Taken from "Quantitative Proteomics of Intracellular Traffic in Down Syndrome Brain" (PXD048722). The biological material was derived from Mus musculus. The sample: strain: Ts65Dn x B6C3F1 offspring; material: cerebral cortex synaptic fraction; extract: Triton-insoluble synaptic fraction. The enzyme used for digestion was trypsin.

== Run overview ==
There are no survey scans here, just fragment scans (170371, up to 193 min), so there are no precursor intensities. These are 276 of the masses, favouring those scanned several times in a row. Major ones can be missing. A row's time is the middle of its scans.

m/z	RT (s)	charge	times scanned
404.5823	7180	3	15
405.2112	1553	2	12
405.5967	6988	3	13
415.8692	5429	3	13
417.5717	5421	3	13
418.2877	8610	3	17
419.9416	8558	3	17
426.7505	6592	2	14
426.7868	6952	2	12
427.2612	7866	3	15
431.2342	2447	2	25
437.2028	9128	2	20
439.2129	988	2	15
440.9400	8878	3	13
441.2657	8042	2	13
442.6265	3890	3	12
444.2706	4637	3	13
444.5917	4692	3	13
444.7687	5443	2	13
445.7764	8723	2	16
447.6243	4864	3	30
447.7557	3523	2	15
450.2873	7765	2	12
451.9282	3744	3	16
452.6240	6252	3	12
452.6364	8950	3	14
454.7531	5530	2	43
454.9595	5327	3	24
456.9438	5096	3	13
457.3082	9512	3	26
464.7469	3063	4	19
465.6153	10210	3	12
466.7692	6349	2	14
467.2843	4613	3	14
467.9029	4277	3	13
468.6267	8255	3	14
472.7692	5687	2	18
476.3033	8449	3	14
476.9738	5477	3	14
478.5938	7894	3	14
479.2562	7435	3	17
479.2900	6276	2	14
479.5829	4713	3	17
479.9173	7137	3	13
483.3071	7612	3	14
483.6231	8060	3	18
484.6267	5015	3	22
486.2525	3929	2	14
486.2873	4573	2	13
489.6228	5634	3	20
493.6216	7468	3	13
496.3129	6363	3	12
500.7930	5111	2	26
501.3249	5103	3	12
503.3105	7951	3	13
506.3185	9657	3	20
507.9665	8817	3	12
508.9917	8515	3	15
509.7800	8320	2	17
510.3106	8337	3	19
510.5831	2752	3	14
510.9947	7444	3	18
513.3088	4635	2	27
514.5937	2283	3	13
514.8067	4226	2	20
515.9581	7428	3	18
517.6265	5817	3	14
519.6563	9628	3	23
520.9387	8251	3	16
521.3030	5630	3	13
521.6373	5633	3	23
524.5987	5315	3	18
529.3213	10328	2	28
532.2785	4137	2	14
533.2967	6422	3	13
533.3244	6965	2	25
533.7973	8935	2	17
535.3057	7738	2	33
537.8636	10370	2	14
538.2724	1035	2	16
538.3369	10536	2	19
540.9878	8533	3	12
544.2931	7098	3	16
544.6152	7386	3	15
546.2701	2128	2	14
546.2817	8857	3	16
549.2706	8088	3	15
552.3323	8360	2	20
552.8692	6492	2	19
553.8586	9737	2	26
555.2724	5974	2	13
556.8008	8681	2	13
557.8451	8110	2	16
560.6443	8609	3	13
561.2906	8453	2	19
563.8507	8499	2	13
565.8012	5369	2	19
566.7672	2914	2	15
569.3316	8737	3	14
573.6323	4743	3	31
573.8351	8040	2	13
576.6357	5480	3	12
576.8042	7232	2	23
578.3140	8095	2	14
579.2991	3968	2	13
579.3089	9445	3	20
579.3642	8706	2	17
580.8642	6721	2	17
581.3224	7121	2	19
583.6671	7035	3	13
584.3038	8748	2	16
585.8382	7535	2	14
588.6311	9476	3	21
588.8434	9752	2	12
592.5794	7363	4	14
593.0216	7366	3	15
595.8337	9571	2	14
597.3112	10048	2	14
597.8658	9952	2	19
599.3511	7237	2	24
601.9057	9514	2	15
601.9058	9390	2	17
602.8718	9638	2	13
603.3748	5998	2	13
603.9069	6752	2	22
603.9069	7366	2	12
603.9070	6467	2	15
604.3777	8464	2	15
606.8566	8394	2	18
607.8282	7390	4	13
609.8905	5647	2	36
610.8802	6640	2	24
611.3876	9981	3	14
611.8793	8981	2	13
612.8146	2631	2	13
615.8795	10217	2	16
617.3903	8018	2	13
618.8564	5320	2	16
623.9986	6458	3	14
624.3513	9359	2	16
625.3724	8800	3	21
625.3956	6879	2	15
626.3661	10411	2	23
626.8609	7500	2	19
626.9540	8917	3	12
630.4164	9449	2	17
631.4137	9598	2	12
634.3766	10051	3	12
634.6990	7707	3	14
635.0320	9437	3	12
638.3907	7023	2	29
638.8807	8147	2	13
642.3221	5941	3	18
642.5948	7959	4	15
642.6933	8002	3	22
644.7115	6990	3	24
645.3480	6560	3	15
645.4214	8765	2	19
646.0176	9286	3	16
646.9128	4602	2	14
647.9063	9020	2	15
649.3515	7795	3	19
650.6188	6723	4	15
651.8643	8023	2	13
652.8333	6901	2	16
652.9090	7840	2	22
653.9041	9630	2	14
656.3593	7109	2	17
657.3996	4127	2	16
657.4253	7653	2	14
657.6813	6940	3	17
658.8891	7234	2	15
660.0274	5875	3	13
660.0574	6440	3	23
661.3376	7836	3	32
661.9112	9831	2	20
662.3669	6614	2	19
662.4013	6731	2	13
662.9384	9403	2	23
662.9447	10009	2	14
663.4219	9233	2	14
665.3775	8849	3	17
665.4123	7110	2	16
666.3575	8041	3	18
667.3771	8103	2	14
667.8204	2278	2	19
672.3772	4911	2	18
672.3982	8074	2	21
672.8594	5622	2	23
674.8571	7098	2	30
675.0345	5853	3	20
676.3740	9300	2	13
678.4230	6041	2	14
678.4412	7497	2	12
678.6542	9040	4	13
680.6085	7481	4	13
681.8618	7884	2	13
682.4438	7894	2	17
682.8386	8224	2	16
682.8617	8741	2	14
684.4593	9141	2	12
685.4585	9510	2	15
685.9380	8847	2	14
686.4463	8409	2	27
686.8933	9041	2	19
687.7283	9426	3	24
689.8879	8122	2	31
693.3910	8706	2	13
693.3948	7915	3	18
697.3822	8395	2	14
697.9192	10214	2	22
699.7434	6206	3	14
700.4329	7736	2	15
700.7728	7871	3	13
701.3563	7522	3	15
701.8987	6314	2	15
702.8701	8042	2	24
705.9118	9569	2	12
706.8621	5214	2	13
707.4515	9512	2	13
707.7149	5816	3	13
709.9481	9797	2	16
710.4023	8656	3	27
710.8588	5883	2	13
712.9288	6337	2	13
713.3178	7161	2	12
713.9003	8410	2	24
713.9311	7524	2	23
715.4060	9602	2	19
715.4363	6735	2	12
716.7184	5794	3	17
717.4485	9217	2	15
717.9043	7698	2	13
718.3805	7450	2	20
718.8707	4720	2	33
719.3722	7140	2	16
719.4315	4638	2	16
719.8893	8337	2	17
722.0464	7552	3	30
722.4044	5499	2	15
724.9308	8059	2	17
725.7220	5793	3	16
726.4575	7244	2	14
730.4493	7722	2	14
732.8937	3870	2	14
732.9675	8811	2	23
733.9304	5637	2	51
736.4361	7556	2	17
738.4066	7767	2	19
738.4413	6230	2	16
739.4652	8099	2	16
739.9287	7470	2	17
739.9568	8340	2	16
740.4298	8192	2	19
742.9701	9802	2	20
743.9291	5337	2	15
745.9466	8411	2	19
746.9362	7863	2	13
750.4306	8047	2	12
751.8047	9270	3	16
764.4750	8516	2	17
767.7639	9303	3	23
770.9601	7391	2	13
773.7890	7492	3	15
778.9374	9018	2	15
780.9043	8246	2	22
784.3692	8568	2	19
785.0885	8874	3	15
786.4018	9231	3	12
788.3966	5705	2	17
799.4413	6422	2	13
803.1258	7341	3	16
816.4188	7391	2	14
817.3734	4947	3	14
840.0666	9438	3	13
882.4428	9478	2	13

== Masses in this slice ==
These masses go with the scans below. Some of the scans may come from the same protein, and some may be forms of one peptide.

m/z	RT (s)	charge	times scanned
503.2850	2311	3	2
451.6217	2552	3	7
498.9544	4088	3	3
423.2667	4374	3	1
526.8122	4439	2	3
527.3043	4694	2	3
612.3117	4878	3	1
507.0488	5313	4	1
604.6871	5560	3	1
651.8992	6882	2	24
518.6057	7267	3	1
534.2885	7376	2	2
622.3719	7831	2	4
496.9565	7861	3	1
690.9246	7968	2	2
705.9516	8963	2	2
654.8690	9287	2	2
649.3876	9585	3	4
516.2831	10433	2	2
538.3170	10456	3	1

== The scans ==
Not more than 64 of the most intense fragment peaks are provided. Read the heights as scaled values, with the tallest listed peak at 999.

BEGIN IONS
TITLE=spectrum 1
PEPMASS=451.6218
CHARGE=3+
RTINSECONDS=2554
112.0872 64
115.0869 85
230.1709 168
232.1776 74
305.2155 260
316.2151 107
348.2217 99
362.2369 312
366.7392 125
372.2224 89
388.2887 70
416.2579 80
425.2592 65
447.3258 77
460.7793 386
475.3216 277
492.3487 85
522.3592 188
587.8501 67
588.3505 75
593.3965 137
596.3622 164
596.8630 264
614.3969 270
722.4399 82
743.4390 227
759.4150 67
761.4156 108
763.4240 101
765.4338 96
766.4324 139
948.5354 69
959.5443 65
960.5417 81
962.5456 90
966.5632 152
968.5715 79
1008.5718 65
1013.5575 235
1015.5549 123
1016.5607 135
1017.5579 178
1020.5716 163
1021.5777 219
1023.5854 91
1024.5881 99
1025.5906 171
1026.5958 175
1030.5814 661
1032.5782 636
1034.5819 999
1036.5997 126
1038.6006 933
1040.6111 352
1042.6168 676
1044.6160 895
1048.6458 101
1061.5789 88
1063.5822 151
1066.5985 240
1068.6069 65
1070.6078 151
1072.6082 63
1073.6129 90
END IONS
Fragment ions: imm R-NH3 at 112.0872, intact tag at 305.2155, b3++ at 316.2151, b1 at 362.2369, b4-NH3++ at 372.2224, b5++ at 416.2579, a2 at 447.3258, b2 at 475.3216, y2 at 522.3592, y3 at 593.3965, b3-NH3 at 614.3969, y4 at 722.4399, b4-NH3 at 743.4390
Suggested sequence: [TMTpro]-GIREAAK[TMTpro] (90%)

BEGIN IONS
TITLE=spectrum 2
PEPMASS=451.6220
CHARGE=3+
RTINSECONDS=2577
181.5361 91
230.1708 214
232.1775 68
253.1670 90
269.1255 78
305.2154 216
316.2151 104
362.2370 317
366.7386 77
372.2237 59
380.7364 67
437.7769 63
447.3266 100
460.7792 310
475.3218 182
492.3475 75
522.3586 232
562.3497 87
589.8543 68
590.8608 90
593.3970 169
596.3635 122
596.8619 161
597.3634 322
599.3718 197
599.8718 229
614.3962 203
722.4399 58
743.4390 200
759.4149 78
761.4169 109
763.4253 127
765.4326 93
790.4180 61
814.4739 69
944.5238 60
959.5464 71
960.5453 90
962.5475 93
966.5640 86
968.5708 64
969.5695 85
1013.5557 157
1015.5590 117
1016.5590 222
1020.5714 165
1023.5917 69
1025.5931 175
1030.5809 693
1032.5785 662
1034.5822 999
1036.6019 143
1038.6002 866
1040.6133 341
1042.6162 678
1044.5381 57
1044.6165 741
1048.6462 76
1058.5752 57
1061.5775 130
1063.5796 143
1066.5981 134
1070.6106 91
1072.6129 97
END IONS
The same precursor as scan 1 and at about the same time. The peaks in common include scan 1's b1, b2, b3++, y2, y3 and y4.
Fragment ions: y2-NH3++ at 253.1670, intact tag at 305.2154, b3++ at 316.2151, b1 at 362.2370, b4-NH3++ at 372.2237, b4++ at 380.7364, a2 at 447.3266, b2 at 475.3218, y2 at 522.3586, y3 at 593.3970, b3-NH3 at 614.3962, y4 at 722.4399, b4-NH3 at 743.4390, b5-NH3 at 814.4739
Suggested sequence: [TMTpro]-GIREAAK[TMTpro] (98%)

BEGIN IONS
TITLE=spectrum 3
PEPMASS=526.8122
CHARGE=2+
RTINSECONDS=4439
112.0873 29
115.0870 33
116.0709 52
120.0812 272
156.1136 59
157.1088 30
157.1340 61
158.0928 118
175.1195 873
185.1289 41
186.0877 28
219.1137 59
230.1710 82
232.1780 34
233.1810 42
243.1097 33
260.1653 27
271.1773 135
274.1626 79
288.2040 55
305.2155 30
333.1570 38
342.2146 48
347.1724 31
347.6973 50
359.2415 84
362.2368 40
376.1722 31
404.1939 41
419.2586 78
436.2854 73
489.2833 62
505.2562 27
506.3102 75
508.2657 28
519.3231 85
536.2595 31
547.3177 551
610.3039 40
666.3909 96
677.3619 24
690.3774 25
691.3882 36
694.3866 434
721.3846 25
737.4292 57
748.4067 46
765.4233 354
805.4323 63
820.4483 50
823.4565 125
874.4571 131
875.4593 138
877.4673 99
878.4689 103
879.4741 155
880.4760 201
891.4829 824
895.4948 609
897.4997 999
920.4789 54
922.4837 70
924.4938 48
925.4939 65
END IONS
Fragment ions: imm R-NH3 at 112.0873, imm F at 120.0812, y1-H2O at 157.1088, int(AI-CO) at 157.1340, y1-NH3 at 158.0928, y1 at 175.1195, int(AI) at 185.1289, int(GQ) at 186.0877, int(FA) at 219.1137, y2-NH3 at 271.1773, y2 at 288.2040, intact tag at 305.2155, int(GQF) at 333.1570, y3-NH3 at 342.2146, int(QFA) at 347.1724, y3 at 359.2415, b1 at 362.2368, int(GQFA) at 404.1939, b2 at 419.2586, y4-NH3 at 489.2833, y4 at 506.3102, a3 at 519.3231, b3 at 547.3177, a4 at 666.3909, b4-NH3 at 677.3619, y6 at 691.3882, b4 at 694.3866, a5 at 737.4292, b5 at 765.4233
Suggested sequence: [TMTpro]-GGQFAIR (99%)

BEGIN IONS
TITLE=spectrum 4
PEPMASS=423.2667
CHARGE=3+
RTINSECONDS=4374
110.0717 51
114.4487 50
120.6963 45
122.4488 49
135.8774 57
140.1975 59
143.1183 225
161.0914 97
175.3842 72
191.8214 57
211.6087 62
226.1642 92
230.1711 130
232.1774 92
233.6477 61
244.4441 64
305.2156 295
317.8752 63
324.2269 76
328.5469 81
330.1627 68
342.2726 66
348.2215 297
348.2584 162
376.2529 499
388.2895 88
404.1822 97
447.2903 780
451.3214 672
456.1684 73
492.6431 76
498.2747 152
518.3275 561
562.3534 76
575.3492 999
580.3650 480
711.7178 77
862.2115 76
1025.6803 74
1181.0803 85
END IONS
Fragment ions: y1++ at 226.1642, intact tag at 305.2156, a1 at 348.2584, b1 at 376.2529, b2 at 447.2903, y1 at 451.3214, b3 at 518.3275, y2-H2O at 562.3534, b4 at 575.3492, y2 at 580.3650
Suggested sequence: [TMTpro]-AAAGIEK[TMTpro] (98%)

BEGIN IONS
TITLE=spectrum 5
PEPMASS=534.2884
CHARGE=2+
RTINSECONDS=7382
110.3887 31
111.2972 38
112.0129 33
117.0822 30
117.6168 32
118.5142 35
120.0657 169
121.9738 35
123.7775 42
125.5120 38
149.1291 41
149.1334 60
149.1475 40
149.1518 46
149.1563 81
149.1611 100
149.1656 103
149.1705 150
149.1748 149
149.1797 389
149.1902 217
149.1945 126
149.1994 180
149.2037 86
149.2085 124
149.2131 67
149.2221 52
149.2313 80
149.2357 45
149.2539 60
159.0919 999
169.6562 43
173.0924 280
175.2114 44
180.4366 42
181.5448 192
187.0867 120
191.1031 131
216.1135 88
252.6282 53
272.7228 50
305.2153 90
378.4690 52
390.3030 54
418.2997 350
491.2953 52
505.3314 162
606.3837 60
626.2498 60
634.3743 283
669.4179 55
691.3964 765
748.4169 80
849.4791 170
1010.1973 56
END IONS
Fragment ions: y1 at 120.0657, imm W at 159.0919, y2-H2O at 173.0924, y2 at 191.1031, intact tag at 305.2153, a1 at 390.3030, b1 at 418.2997, b2 at 505.3314, a3 at 606.3837, b3 at 634.3743, b4 at 691.3964
Suggested sequence: [TMTpro]-LSEGWAT (75%)

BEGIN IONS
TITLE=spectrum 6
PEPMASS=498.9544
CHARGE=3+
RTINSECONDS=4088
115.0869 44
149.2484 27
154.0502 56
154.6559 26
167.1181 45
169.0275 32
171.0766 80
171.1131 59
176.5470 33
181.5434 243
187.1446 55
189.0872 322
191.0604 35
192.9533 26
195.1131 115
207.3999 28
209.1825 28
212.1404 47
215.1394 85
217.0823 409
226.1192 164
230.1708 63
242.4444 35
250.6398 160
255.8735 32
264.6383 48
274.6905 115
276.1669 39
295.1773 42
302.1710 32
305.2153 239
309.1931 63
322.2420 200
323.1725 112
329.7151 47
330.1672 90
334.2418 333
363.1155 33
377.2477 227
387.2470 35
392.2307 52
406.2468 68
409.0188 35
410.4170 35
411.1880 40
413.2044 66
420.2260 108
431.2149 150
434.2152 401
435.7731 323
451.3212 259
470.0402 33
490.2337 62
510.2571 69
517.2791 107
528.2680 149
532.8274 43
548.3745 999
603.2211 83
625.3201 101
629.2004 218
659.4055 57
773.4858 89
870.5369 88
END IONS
Fragment ions: int(PP-CO) at 167.1181, int(IT-CO) at 187.1446, a2 at 189.0872, int(PP) at 195.1131, int(IT) at 215.1394, b2 at 217.0823, int(PQ) at 226.1192, y2++ at 274.6905, a3 at 302.1710, intact tag at 305.2153, int(PPQ) at 323.1725, b3 at 330.1672, y4++ at 387.2470, b4-H2O at 413.2044, int(PPPQ) at 420.2260, b4 at 431.2149, y5++ at 435.7731, y1 at 451.3212, b5-H2O at 510.2571, int(PPPPQ) at 517.2791, b5 at 528.2680, y7++ at 532.8274, y2 at 548.3745, b6 at 625.3201, y3-NH3 at 659.4055, y4 at 773.4858, y5 at 870.5369
Suggested sequence: SEITPPPPQPK[TMTpro] (99%)

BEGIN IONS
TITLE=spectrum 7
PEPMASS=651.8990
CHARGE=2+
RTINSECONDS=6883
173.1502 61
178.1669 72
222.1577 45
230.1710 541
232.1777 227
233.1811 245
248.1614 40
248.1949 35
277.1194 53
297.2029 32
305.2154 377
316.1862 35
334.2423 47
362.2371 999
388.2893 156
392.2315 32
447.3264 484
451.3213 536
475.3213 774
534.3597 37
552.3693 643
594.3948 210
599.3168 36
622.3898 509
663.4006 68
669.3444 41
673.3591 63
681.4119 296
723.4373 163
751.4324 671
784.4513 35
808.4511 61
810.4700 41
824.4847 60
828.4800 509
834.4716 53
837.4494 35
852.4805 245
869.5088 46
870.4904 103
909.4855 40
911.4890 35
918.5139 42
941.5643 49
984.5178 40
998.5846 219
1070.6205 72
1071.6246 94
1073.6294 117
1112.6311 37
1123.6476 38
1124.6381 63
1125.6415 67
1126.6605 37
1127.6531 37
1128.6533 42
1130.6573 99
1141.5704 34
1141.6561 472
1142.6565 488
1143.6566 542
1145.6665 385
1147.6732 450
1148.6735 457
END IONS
Fragment ions: no assignments
Suggested sequence: unidentified

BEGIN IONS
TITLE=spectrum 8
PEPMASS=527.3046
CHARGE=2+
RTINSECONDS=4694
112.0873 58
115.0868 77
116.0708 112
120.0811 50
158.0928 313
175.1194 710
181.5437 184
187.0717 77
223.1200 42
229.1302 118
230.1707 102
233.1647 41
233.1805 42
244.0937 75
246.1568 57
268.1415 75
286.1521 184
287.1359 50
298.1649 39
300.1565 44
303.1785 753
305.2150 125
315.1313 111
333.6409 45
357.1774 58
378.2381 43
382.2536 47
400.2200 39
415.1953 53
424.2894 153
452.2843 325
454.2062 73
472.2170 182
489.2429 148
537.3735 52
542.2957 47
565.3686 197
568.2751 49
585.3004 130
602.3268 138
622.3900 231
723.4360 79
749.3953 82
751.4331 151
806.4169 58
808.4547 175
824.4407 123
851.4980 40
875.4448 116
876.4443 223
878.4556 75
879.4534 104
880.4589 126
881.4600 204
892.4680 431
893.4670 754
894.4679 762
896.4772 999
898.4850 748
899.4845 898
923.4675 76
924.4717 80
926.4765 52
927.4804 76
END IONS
Fragment ions: imm R-NH3 at 112.0873, imm F at 120.0811, y1-NH3 at 158.0928, y1 at 175.1194, y2-NH3 at 229.1302, int(GEG) at 244.0937, y2 at 246.1568, y3-NH3 at 286.1521, int(IGE) at 300.1565, y3 at 303.1785, intact tag at 305.2150, int(GEGA) at 315.1313, int(IGEG) at 357.1774, y4-NH3 at 415.1953, a1 at 424.2894, b1 at 452.2843, y5-NH3 at 472.2170, y5 at 489.2429, a2 at 537.3735, b2 at 565.3686, y6-NH3 at 585.3004, y6 at 602.3268, b3 at 622.3900, a4 at 723.4360, b4 at 751.4331, b5 at 808.4547
Suggested sequence: [TMTpro]-FIGEGAR (99%)

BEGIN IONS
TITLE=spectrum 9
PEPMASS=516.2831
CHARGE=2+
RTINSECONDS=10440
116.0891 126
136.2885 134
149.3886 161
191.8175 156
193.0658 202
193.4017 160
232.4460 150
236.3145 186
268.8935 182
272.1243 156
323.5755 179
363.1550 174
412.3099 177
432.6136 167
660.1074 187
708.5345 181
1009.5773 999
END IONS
Fragment ions: no assignments
Suggested sequence: unidentified

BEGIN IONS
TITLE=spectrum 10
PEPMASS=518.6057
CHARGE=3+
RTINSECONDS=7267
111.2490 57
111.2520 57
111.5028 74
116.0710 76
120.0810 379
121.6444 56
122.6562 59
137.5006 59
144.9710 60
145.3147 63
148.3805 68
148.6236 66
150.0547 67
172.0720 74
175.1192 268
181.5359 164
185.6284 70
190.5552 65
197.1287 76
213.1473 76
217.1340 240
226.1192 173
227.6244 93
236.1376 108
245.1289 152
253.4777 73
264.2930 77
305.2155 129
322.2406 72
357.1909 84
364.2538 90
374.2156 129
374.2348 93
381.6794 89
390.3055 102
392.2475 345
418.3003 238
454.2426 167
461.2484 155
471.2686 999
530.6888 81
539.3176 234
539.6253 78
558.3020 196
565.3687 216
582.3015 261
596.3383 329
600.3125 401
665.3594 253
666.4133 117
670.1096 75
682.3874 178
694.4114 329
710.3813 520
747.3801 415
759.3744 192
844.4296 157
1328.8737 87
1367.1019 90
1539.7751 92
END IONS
Fragment ions: imm F at 120.0810, int(GN) at 172.0720, y1 at 175.1192, int(PF-CO) at 217.1340, int(PQ) at 226.1192, y4-NH3++ at 227.6244, y4++ at 236.1376, int(PF) at 245.1289, intact tag at 305.2155, y3-NH3 at 357.1909, a1 at 364.2538, y3 at 374.2156, b1 at 392.2475, y4-NH3 at 454.2426, y4 at 471.2686, b2 at 539.3176, y5-H2O at 582.3015, b3 at 596.3383, y5 at 600.3125, a4 at 682.3874, b4 at 710.3813, y6 at 747.3801, y7 at 844.4296
Suggested sequence: [TMTpro]-SFGNPFEPQAR (99%)

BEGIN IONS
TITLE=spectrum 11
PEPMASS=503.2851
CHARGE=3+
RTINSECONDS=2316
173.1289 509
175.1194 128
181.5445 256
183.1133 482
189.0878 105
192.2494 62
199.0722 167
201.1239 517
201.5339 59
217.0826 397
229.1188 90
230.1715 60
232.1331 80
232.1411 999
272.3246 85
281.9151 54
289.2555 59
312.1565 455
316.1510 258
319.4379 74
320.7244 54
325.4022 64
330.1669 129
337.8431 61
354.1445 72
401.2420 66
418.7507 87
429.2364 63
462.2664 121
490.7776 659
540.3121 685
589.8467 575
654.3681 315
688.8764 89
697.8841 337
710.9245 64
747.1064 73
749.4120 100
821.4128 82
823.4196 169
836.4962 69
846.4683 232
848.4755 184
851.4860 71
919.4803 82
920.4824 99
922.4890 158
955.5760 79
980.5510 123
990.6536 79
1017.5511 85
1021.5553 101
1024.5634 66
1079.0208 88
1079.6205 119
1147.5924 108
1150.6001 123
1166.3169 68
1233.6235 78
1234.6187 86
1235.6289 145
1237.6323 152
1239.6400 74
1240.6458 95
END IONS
Fragment ions: a2 at 173.1289, y1 at 175.1194, b2-H2O at 183.1133, int(SE-CO) at 189.0878, int(SE-H2O) at 199.0722, b2 at 201.1239, int(SE) at 217.0826, int(EV) at 229.1188, y2 at 232.1411, b3-H2O at 312.1565, int(SEV) at 316.1510, b3 at 330.1669, a4 at 401.2420, y5++ at 418.7507, b4 at 429.2364, y6++ at 462.2664, y7++ at 490.7776, y8++ at 540.3121, y9++ at 589.8467, y10++ at 654.3681, y11-H2O++ at 688.8764, y11++ at 697.8841, y5 at 836.4962, y7 at 980.5510, y8 at 1079.6205
Suggested sequence: LSEVVGSGK[TMTpro]DGR (99%)

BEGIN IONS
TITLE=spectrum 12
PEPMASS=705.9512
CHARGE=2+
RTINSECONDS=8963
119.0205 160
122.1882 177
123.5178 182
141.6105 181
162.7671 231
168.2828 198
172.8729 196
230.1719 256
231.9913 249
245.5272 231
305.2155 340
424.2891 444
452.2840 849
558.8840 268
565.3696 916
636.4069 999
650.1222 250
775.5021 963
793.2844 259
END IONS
Fragment ions: no assignments
Suggested sequence: unidentified

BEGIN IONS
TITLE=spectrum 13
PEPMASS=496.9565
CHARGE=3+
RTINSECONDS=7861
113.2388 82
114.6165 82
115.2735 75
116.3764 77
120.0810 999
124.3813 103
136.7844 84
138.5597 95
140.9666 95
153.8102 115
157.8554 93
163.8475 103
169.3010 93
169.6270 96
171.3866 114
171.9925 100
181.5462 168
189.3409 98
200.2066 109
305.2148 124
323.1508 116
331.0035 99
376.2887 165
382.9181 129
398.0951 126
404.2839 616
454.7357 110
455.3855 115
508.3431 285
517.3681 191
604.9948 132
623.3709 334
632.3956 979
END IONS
Fragment ions: imm F at 120.0810, intact tag at 305.2148, a1 at 376.2887, b1 at 404.2839, y2 at 508.3431, b2 at 517.3681, y3 at 623.3709, b3 at 632.3956
Suggested sequence: [TMTpro]-VIDFSDGK[TMTpro] (95%)

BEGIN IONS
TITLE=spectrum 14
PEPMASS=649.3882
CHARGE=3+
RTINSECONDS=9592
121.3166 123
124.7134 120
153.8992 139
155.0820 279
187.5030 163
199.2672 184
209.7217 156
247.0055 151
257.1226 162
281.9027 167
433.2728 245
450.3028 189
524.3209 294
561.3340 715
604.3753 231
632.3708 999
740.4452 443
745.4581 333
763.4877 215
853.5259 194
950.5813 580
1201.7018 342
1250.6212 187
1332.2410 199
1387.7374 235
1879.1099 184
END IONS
Fragment ions: int(PG) at 155.0820, b2 at 433.2728, y10++ at 524.3209, b3 at 561.3340, a4 at 604.3753, b4 at 632.3708, y7 at 740.4452, b5 at 745.4581, y8 at 853.5259, y9 at 950.5813, y12 at 1201.7018
Suggested sequence: [TMTpro]-AGQAIPGPPLGPILGQR (99%)

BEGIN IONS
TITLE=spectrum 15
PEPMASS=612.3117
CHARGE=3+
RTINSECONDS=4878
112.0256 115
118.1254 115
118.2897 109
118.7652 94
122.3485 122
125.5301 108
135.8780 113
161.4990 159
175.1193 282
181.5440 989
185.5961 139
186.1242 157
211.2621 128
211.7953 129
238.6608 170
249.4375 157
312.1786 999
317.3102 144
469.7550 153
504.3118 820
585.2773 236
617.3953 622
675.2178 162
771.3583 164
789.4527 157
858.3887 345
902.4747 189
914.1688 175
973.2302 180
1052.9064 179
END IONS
Fragment ions: y1 at 175.1193, y2 at 312.1786, b2 at 504.3118, y5 at 585.2773, b3 at 617.3953, y6 at 771.3583, y7 at 858.3887
Suggested sequence: [TMTpro]-AQIM[Oxidation]NVSWSADHR (99%)

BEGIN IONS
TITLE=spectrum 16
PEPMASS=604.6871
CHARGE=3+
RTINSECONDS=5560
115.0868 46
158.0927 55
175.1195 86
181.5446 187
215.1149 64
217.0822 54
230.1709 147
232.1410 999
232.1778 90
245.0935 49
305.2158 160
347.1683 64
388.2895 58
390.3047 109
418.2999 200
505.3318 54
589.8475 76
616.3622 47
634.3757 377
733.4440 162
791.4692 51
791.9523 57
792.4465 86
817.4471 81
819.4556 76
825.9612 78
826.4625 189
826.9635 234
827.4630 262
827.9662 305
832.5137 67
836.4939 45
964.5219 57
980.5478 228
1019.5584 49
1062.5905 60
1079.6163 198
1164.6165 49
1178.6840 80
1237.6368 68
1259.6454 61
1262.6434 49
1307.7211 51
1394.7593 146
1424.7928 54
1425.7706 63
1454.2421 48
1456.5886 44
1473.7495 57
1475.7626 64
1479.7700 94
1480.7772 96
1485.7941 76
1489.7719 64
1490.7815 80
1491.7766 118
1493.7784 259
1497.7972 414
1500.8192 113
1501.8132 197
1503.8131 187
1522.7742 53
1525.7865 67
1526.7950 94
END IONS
Against scan 11, the neutral mass is about 304.21 Da heavier. The peaks in common include that scan's y1, y2, y5, y7, y8 and y9++. Shifted by that mass: that scan's b2 to 505.3318, b3 to 634.3757, b4 to 733.4440.
Fragment ions: y1-NH3 at 158.0927, y1 at 175.1195, y2-NH3 at 215.1149, int(SE) at 217.0822, y2 at 232.1410, intact tag at 305.2158, y3 at 347.1683, a1 at 390.3047, b1 at 418.2999, b2 at 505.3318, y9++ at 589.8475, b3-H2O at 616.3622, b3 at 634.3757, b4 at 733.4440, b5 at 832.5137, y5 at 836.4939, y7 at 980.5478, y8-NH3 at 1062.5905, y8 at 1079.6163, y9 at 1178.6840, y10 at 1307.7211, y11 at 1394.7593
Suggested sequence: [TMTpro]-LSEVVGSGK[TMTpro]DGR (99%)

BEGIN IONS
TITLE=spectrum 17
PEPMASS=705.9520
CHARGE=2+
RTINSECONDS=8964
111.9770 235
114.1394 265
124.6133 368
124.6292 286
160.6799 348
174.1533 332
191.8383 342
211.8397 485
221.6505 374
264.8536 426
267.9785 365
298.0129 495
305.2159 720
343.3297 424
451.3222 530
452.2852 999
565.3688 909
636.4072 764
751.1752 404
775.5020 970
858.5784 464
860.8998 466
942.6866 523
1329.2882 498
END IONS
Fragment ions: intact tag at 305.2159, y1 at 451.3222, b1 at 452.2852, b2 at 565.3688, b3 at 636.4072, y4 at 775.5020
Suggested sequence: [TMTpro]-FLAPNLK[TMTpro] (30%)

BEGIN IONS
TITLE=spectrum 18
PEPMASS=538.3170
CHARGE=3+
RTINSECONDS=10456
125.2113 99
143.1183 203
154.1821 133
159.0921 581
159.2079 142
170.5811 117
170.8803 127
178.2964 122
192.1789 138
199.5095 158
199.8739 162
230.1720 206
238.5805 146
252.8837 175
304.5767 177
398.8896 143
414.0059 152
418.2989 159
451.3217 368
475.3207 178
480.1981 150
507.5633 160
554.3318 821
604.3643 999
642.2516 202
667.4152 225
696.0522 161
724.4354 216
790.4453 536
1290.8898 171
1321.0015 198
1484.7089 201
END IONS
Fragment ions: imm W at 159.0921, b1 at 418.2989, y1 at 451.3217, b2 at 475.3207, y2 at 554.3318, b3 at 604.3643, y3 at 667.4152, y4 at 724.4354, b4 at 790.4453
Suggested sequence: [TMTpro]-LGEWVGLCK[TMTpro] (99%)

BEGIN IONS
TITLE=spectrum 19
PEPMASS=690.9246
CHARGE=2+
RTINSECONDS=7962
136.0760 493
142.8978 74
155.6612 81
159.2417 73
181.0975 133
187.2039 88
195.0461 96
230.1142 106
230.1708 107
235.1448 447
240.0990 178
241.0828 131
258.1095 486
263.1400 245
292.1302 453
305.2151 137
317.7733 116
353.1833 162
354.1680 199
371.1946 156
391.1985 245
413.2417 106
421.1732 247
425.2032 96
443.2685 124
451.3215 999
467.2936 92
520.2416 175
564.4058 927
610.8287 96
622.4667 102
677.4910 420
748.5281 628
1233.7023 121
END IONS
Fragment ions: imm Y at 136.0760, int(QE-CO) at 230.1142, a2 at 235.1448, int(QE-H2O) at 240.0990, int(QE) at 258.1095, b2 at 263.1400, int(YQ) at 292.1302, intact tag at 305.2151, int(QEI-H2O) at 353.1833, int(QEI) at 371.1946, b3 at 391.1985, int(YQE) at 421.1732, y1 at 451.3215, b4 at 520.2416, y2 at 564.4058, y3 at 677.4910, y4 at 748.5281
Suggested sequence: VYQEIAILK[TMTpro] (99%)

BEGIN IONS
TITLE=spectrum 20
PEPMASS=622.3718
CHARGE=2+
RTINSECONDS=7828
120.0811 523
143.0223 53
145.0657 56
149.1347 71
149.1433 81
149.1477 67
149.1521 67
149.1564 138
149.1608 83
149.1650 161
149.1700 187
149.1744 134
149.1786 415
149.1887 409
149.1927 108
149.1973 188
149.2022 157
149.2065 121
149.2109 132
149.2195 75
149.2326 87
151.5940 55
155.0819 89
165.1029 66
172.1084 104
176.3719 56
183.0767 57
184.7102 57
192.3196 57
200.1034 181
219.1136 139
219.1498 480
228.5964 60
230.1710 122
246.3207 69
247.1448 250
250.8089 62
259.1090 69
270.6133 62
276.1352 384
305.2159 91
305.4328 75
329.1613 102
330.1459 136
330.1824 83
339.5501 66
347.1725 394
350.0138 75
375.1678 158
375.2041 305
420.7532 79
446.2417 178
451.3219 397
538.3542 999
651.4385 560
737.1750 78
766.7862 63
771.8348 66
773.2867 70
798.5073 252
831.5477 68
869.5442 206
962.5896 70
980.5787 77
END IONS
Fragment ions: imm F at 120.0811, int(QA-CO) at 172.1084, int(QA) at 200.1034, int(AF) at 219.1136, a2 at 219.1498, b2 at 247.1448, int(FQ) at 276.1352, intact tag at 305.2159, int(FQA) at 347.1725, b3 at 375.2041, b4 at 446.2417, y1 at 451.3219, y2 at 538.3542, y3 at 651.4385, y4 at 798.5073, y5 at 869.5442, y6-NH3 at 980.5787
Suggested sequence: VFQAFLSK[TMTpro] (99%)

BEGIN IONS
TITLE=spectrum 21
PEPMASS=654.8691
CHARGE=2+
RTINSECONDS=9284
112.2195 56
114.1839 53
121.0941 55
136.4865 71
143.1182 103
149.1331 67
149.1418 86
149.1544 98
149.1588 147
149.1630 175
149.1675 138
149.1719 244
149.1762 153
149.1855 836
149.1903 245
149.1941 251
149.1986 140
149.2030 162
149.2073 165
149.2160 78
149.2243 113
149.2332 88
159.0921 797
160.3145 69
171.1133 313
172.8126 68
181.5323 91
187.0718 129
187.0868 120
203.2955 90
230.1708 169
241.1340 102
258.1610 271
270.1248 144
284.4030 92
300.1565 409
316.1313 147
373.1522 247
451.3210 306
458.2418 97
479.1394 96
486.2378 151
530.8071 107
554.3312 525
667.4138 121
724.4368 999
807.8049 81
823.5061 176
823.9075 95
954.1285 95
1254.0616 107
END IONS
Relative to scan 18, the neutral mass is about 304.21 Da lighter. Shared peaks include scan 18's y1, y2, y3 and y4. Shifted by that mass: scan 18's b2 to 171.1133, b3 to 300.1565, b4 to 486.2378.
Fragment ions: a2 at 143.1182, imm W at 159.0921, b2 at 171.1133, int(GE) at 187.0718, b3 at 300.1565, int(EW) at 316.1313, int(GEW) at 373.1522, y1 at 451.3210, a4 at 458.2418, b4 at 486.2378, y2 at 554.3312, y3 at 667.4138, y4 at 724.4368, y5 at 823.5061
Suggested sequence: LGEWVGLCK[TMTpro] (99%)

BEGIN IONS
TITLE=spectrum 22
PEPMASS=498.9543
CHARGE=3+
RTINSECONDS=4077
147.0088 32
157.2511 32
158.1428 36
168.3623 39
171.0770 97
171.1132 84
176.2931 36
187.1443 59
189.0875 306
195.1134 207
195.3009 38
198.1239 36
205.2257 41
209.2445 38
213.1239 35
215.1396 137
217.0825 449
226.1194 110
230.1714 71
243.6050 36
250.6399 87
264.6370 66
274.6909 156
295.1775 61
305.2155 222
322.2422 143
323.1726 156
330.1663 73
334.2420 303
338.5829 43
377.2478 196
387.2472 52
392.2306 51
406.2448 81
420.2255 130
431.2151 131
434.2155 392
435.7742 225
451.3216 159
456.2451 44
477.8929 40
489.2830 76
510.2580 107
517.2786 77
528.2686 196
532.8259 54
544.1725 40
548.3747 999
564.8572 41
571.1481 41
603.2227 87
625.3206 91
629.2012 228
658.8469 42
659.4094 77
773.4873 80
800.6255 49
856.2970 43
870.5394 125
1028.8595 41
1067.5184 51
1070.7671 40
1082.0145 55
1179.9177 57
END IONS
The same precursor as scan 6 and at about the same time. Shared peaks include scan 6's y1, y2, y2++, y4, y4++, y5, y5++ and y7++.
Fragment ions: int(IT-CO) at 187.1443, a2 at 189.0875, int(PP) at 195.1134, int(PQ-CO) at 198.1239, int(IT) at 215.1396, b2 at 217.0825, int(PQ) at 226.1194, y2++ at 274.6909, intact tag at 305.2155, int(PPQ) at 323.1726, b3 at 330.1663, y4++ at 387.2472, int(PPPQ) at 420.2255, b4 at 431.2151, y5++ at 435.7742, y1 at 451.3216, b5-H2O at 510.2580, int(PPPPQ) at 517.2786, b5 at 528.2686, y7++ at 532.8259, y2 at 548.3747, b6 at 625.3206, y3-NH3 at 659.4094, y4 at 773.4873, y5 at 870.5394
Suggested sequence: SEITPPPPQPK[TMTpro] (99%)

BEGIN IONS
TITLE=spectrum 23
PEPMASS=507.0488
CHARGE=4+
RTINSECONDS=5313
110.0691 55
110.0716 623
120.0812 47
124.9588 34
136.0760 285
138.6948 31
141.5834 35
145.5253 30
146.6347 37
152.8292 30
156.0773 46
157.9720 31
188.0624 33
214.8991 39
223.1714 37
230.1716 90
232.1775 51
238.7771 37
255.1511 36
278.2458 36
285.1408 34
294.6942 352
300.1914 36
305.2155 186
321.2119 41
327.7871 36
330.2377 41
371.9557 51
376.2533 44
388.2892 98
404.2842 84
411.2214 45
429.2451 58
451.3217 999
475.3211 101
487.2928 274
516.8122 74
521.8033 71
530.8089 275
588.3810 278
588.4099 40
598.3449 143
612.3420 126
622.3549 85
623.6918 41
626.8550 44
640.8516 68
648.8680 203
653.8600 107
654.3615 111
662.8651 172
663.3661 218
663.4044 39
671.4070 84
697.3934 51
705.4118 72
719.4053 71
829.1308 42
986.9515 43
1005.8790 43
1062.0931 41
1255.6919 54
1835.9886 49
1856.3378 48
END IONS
Fragment ions: imm H at 110.0716, imm Y at 136.0760, y2++ at 294.6942, intact tag at 305.2155, b1 at 404.2842, y1 at 451.3217, b2 at 475.3211, b6++ at 487.2928, b7-H2O++ at 521.8033, b7++ at 530.8089, y2 at 588.3810, b3 at 588.4099, b8++ at 612.3420, b9-H2O++ at 653.8600, b9-H2O++ iso1 at 654.3615, b9++ at 662.8651, b9++ iso1 at 663.3661, b10++ at 719.4053
Suggested sequence: [TMTpro]-VALRNDSYTLHK[TMTpro] (99%)

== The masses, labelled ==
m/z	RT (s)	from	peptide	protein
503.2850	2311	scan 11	LSEVVGSGK[TMTpro]DGR	Dbt
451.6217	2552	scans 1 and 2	[TMTpro]-GIREAAK[TMTpro]	Rps12
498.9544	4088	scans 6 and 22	SEITPPPPQPK[TMTpro]	Dbt
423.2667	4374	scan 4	[TMTpro]-AAAGIEK[TMTpro]	Mrpl11
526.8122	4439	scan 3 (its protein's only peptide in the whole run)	[TMTpro]-GGQFAIR	Tomm7 (rests on one peptide)
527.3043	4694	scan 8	[TMTpro]-FIGEGAR	Psmc5
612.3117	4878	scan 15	[TMTpro]-AQIM[Oxidation]NVSWSADHR	Dbt
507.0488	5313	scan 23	[TMTpro]-VALRNDSYTLHK[TMTpro]	Psmc5
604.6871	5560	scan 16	[TMTpro]-LSEVVGSGK[TMTpro]DGR	Dbt
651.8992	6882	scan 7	no label	-
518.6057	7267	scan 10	[TMTpro]-SFGNPFEPQAR	Camkk1
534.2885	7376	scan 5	[TMTpro]-LSEGWAT (uncertain)	Mef2c (or a close relative), if the peptide is right
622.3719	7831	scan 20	VFQAFLSK[TMTpro]	Plxnc1
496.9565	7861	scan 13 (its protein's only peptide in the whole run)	[TMTpro]-VIDFSDGK[TMTpro]	Vstm2l (rests on one peptide)
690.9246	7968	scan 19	VYQEIAILK[TMTpro]	Camkk1 (or a close relative)
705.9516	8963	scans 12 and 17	[TMTpro]-FLAPNLK[TMTpro] (only a guess)	Plxnc1, if the peptide is right
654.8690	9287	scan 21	LGEWVGLCK[TMTpro]	Rps12
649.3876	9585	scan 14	[TMTpro]-AGQAIPGPPLGPILGQR	Mrpl11
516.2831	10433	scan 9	no label	-
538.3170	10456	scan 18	[TMTpro]-LGEWVGLCK[TMTpro]	Rps12

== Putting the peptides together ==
- Scans 1, 2, 18 and 21: 2 peptides of Small ribosomal subunit protein eS12 (Rps12, P63323). These scans cover residues 34-40 and 85-93 of its 132 residues.
- Scans 4 and 14: 2 peptides of Large ribosomal subunit protein uL11m (Mrpl11, Q9CQF0). These scans cover residues 26-42 and 93-99 of its 192 residues.
- Scans 6, 11, 15, 16 and 22: 3 peptides of Lipoamide acyltransferase component of branched-chain alpha-keto acid dehydrogenase complex, mitochondrial (Dbt, P53395). These scans cover residues 188-199, 223-233 and 441-453 of its 482 residues.
- Scans 8 and 23: 2 peptides of 26S proteasome regulatory subunit 8 (Psmc5, P62196). These scans cover residues 114-125 and 223-229 of its 406 residues.
- Scans 10 and 19: 2 peptides of Calcium/calmodulin-dependent protein kinase kinase 1 (Camkk1, Q8VBY2). These scans cover residues 196-204 and 458-468 of its 505 residues. 1 of the peptides could also come from a close relative.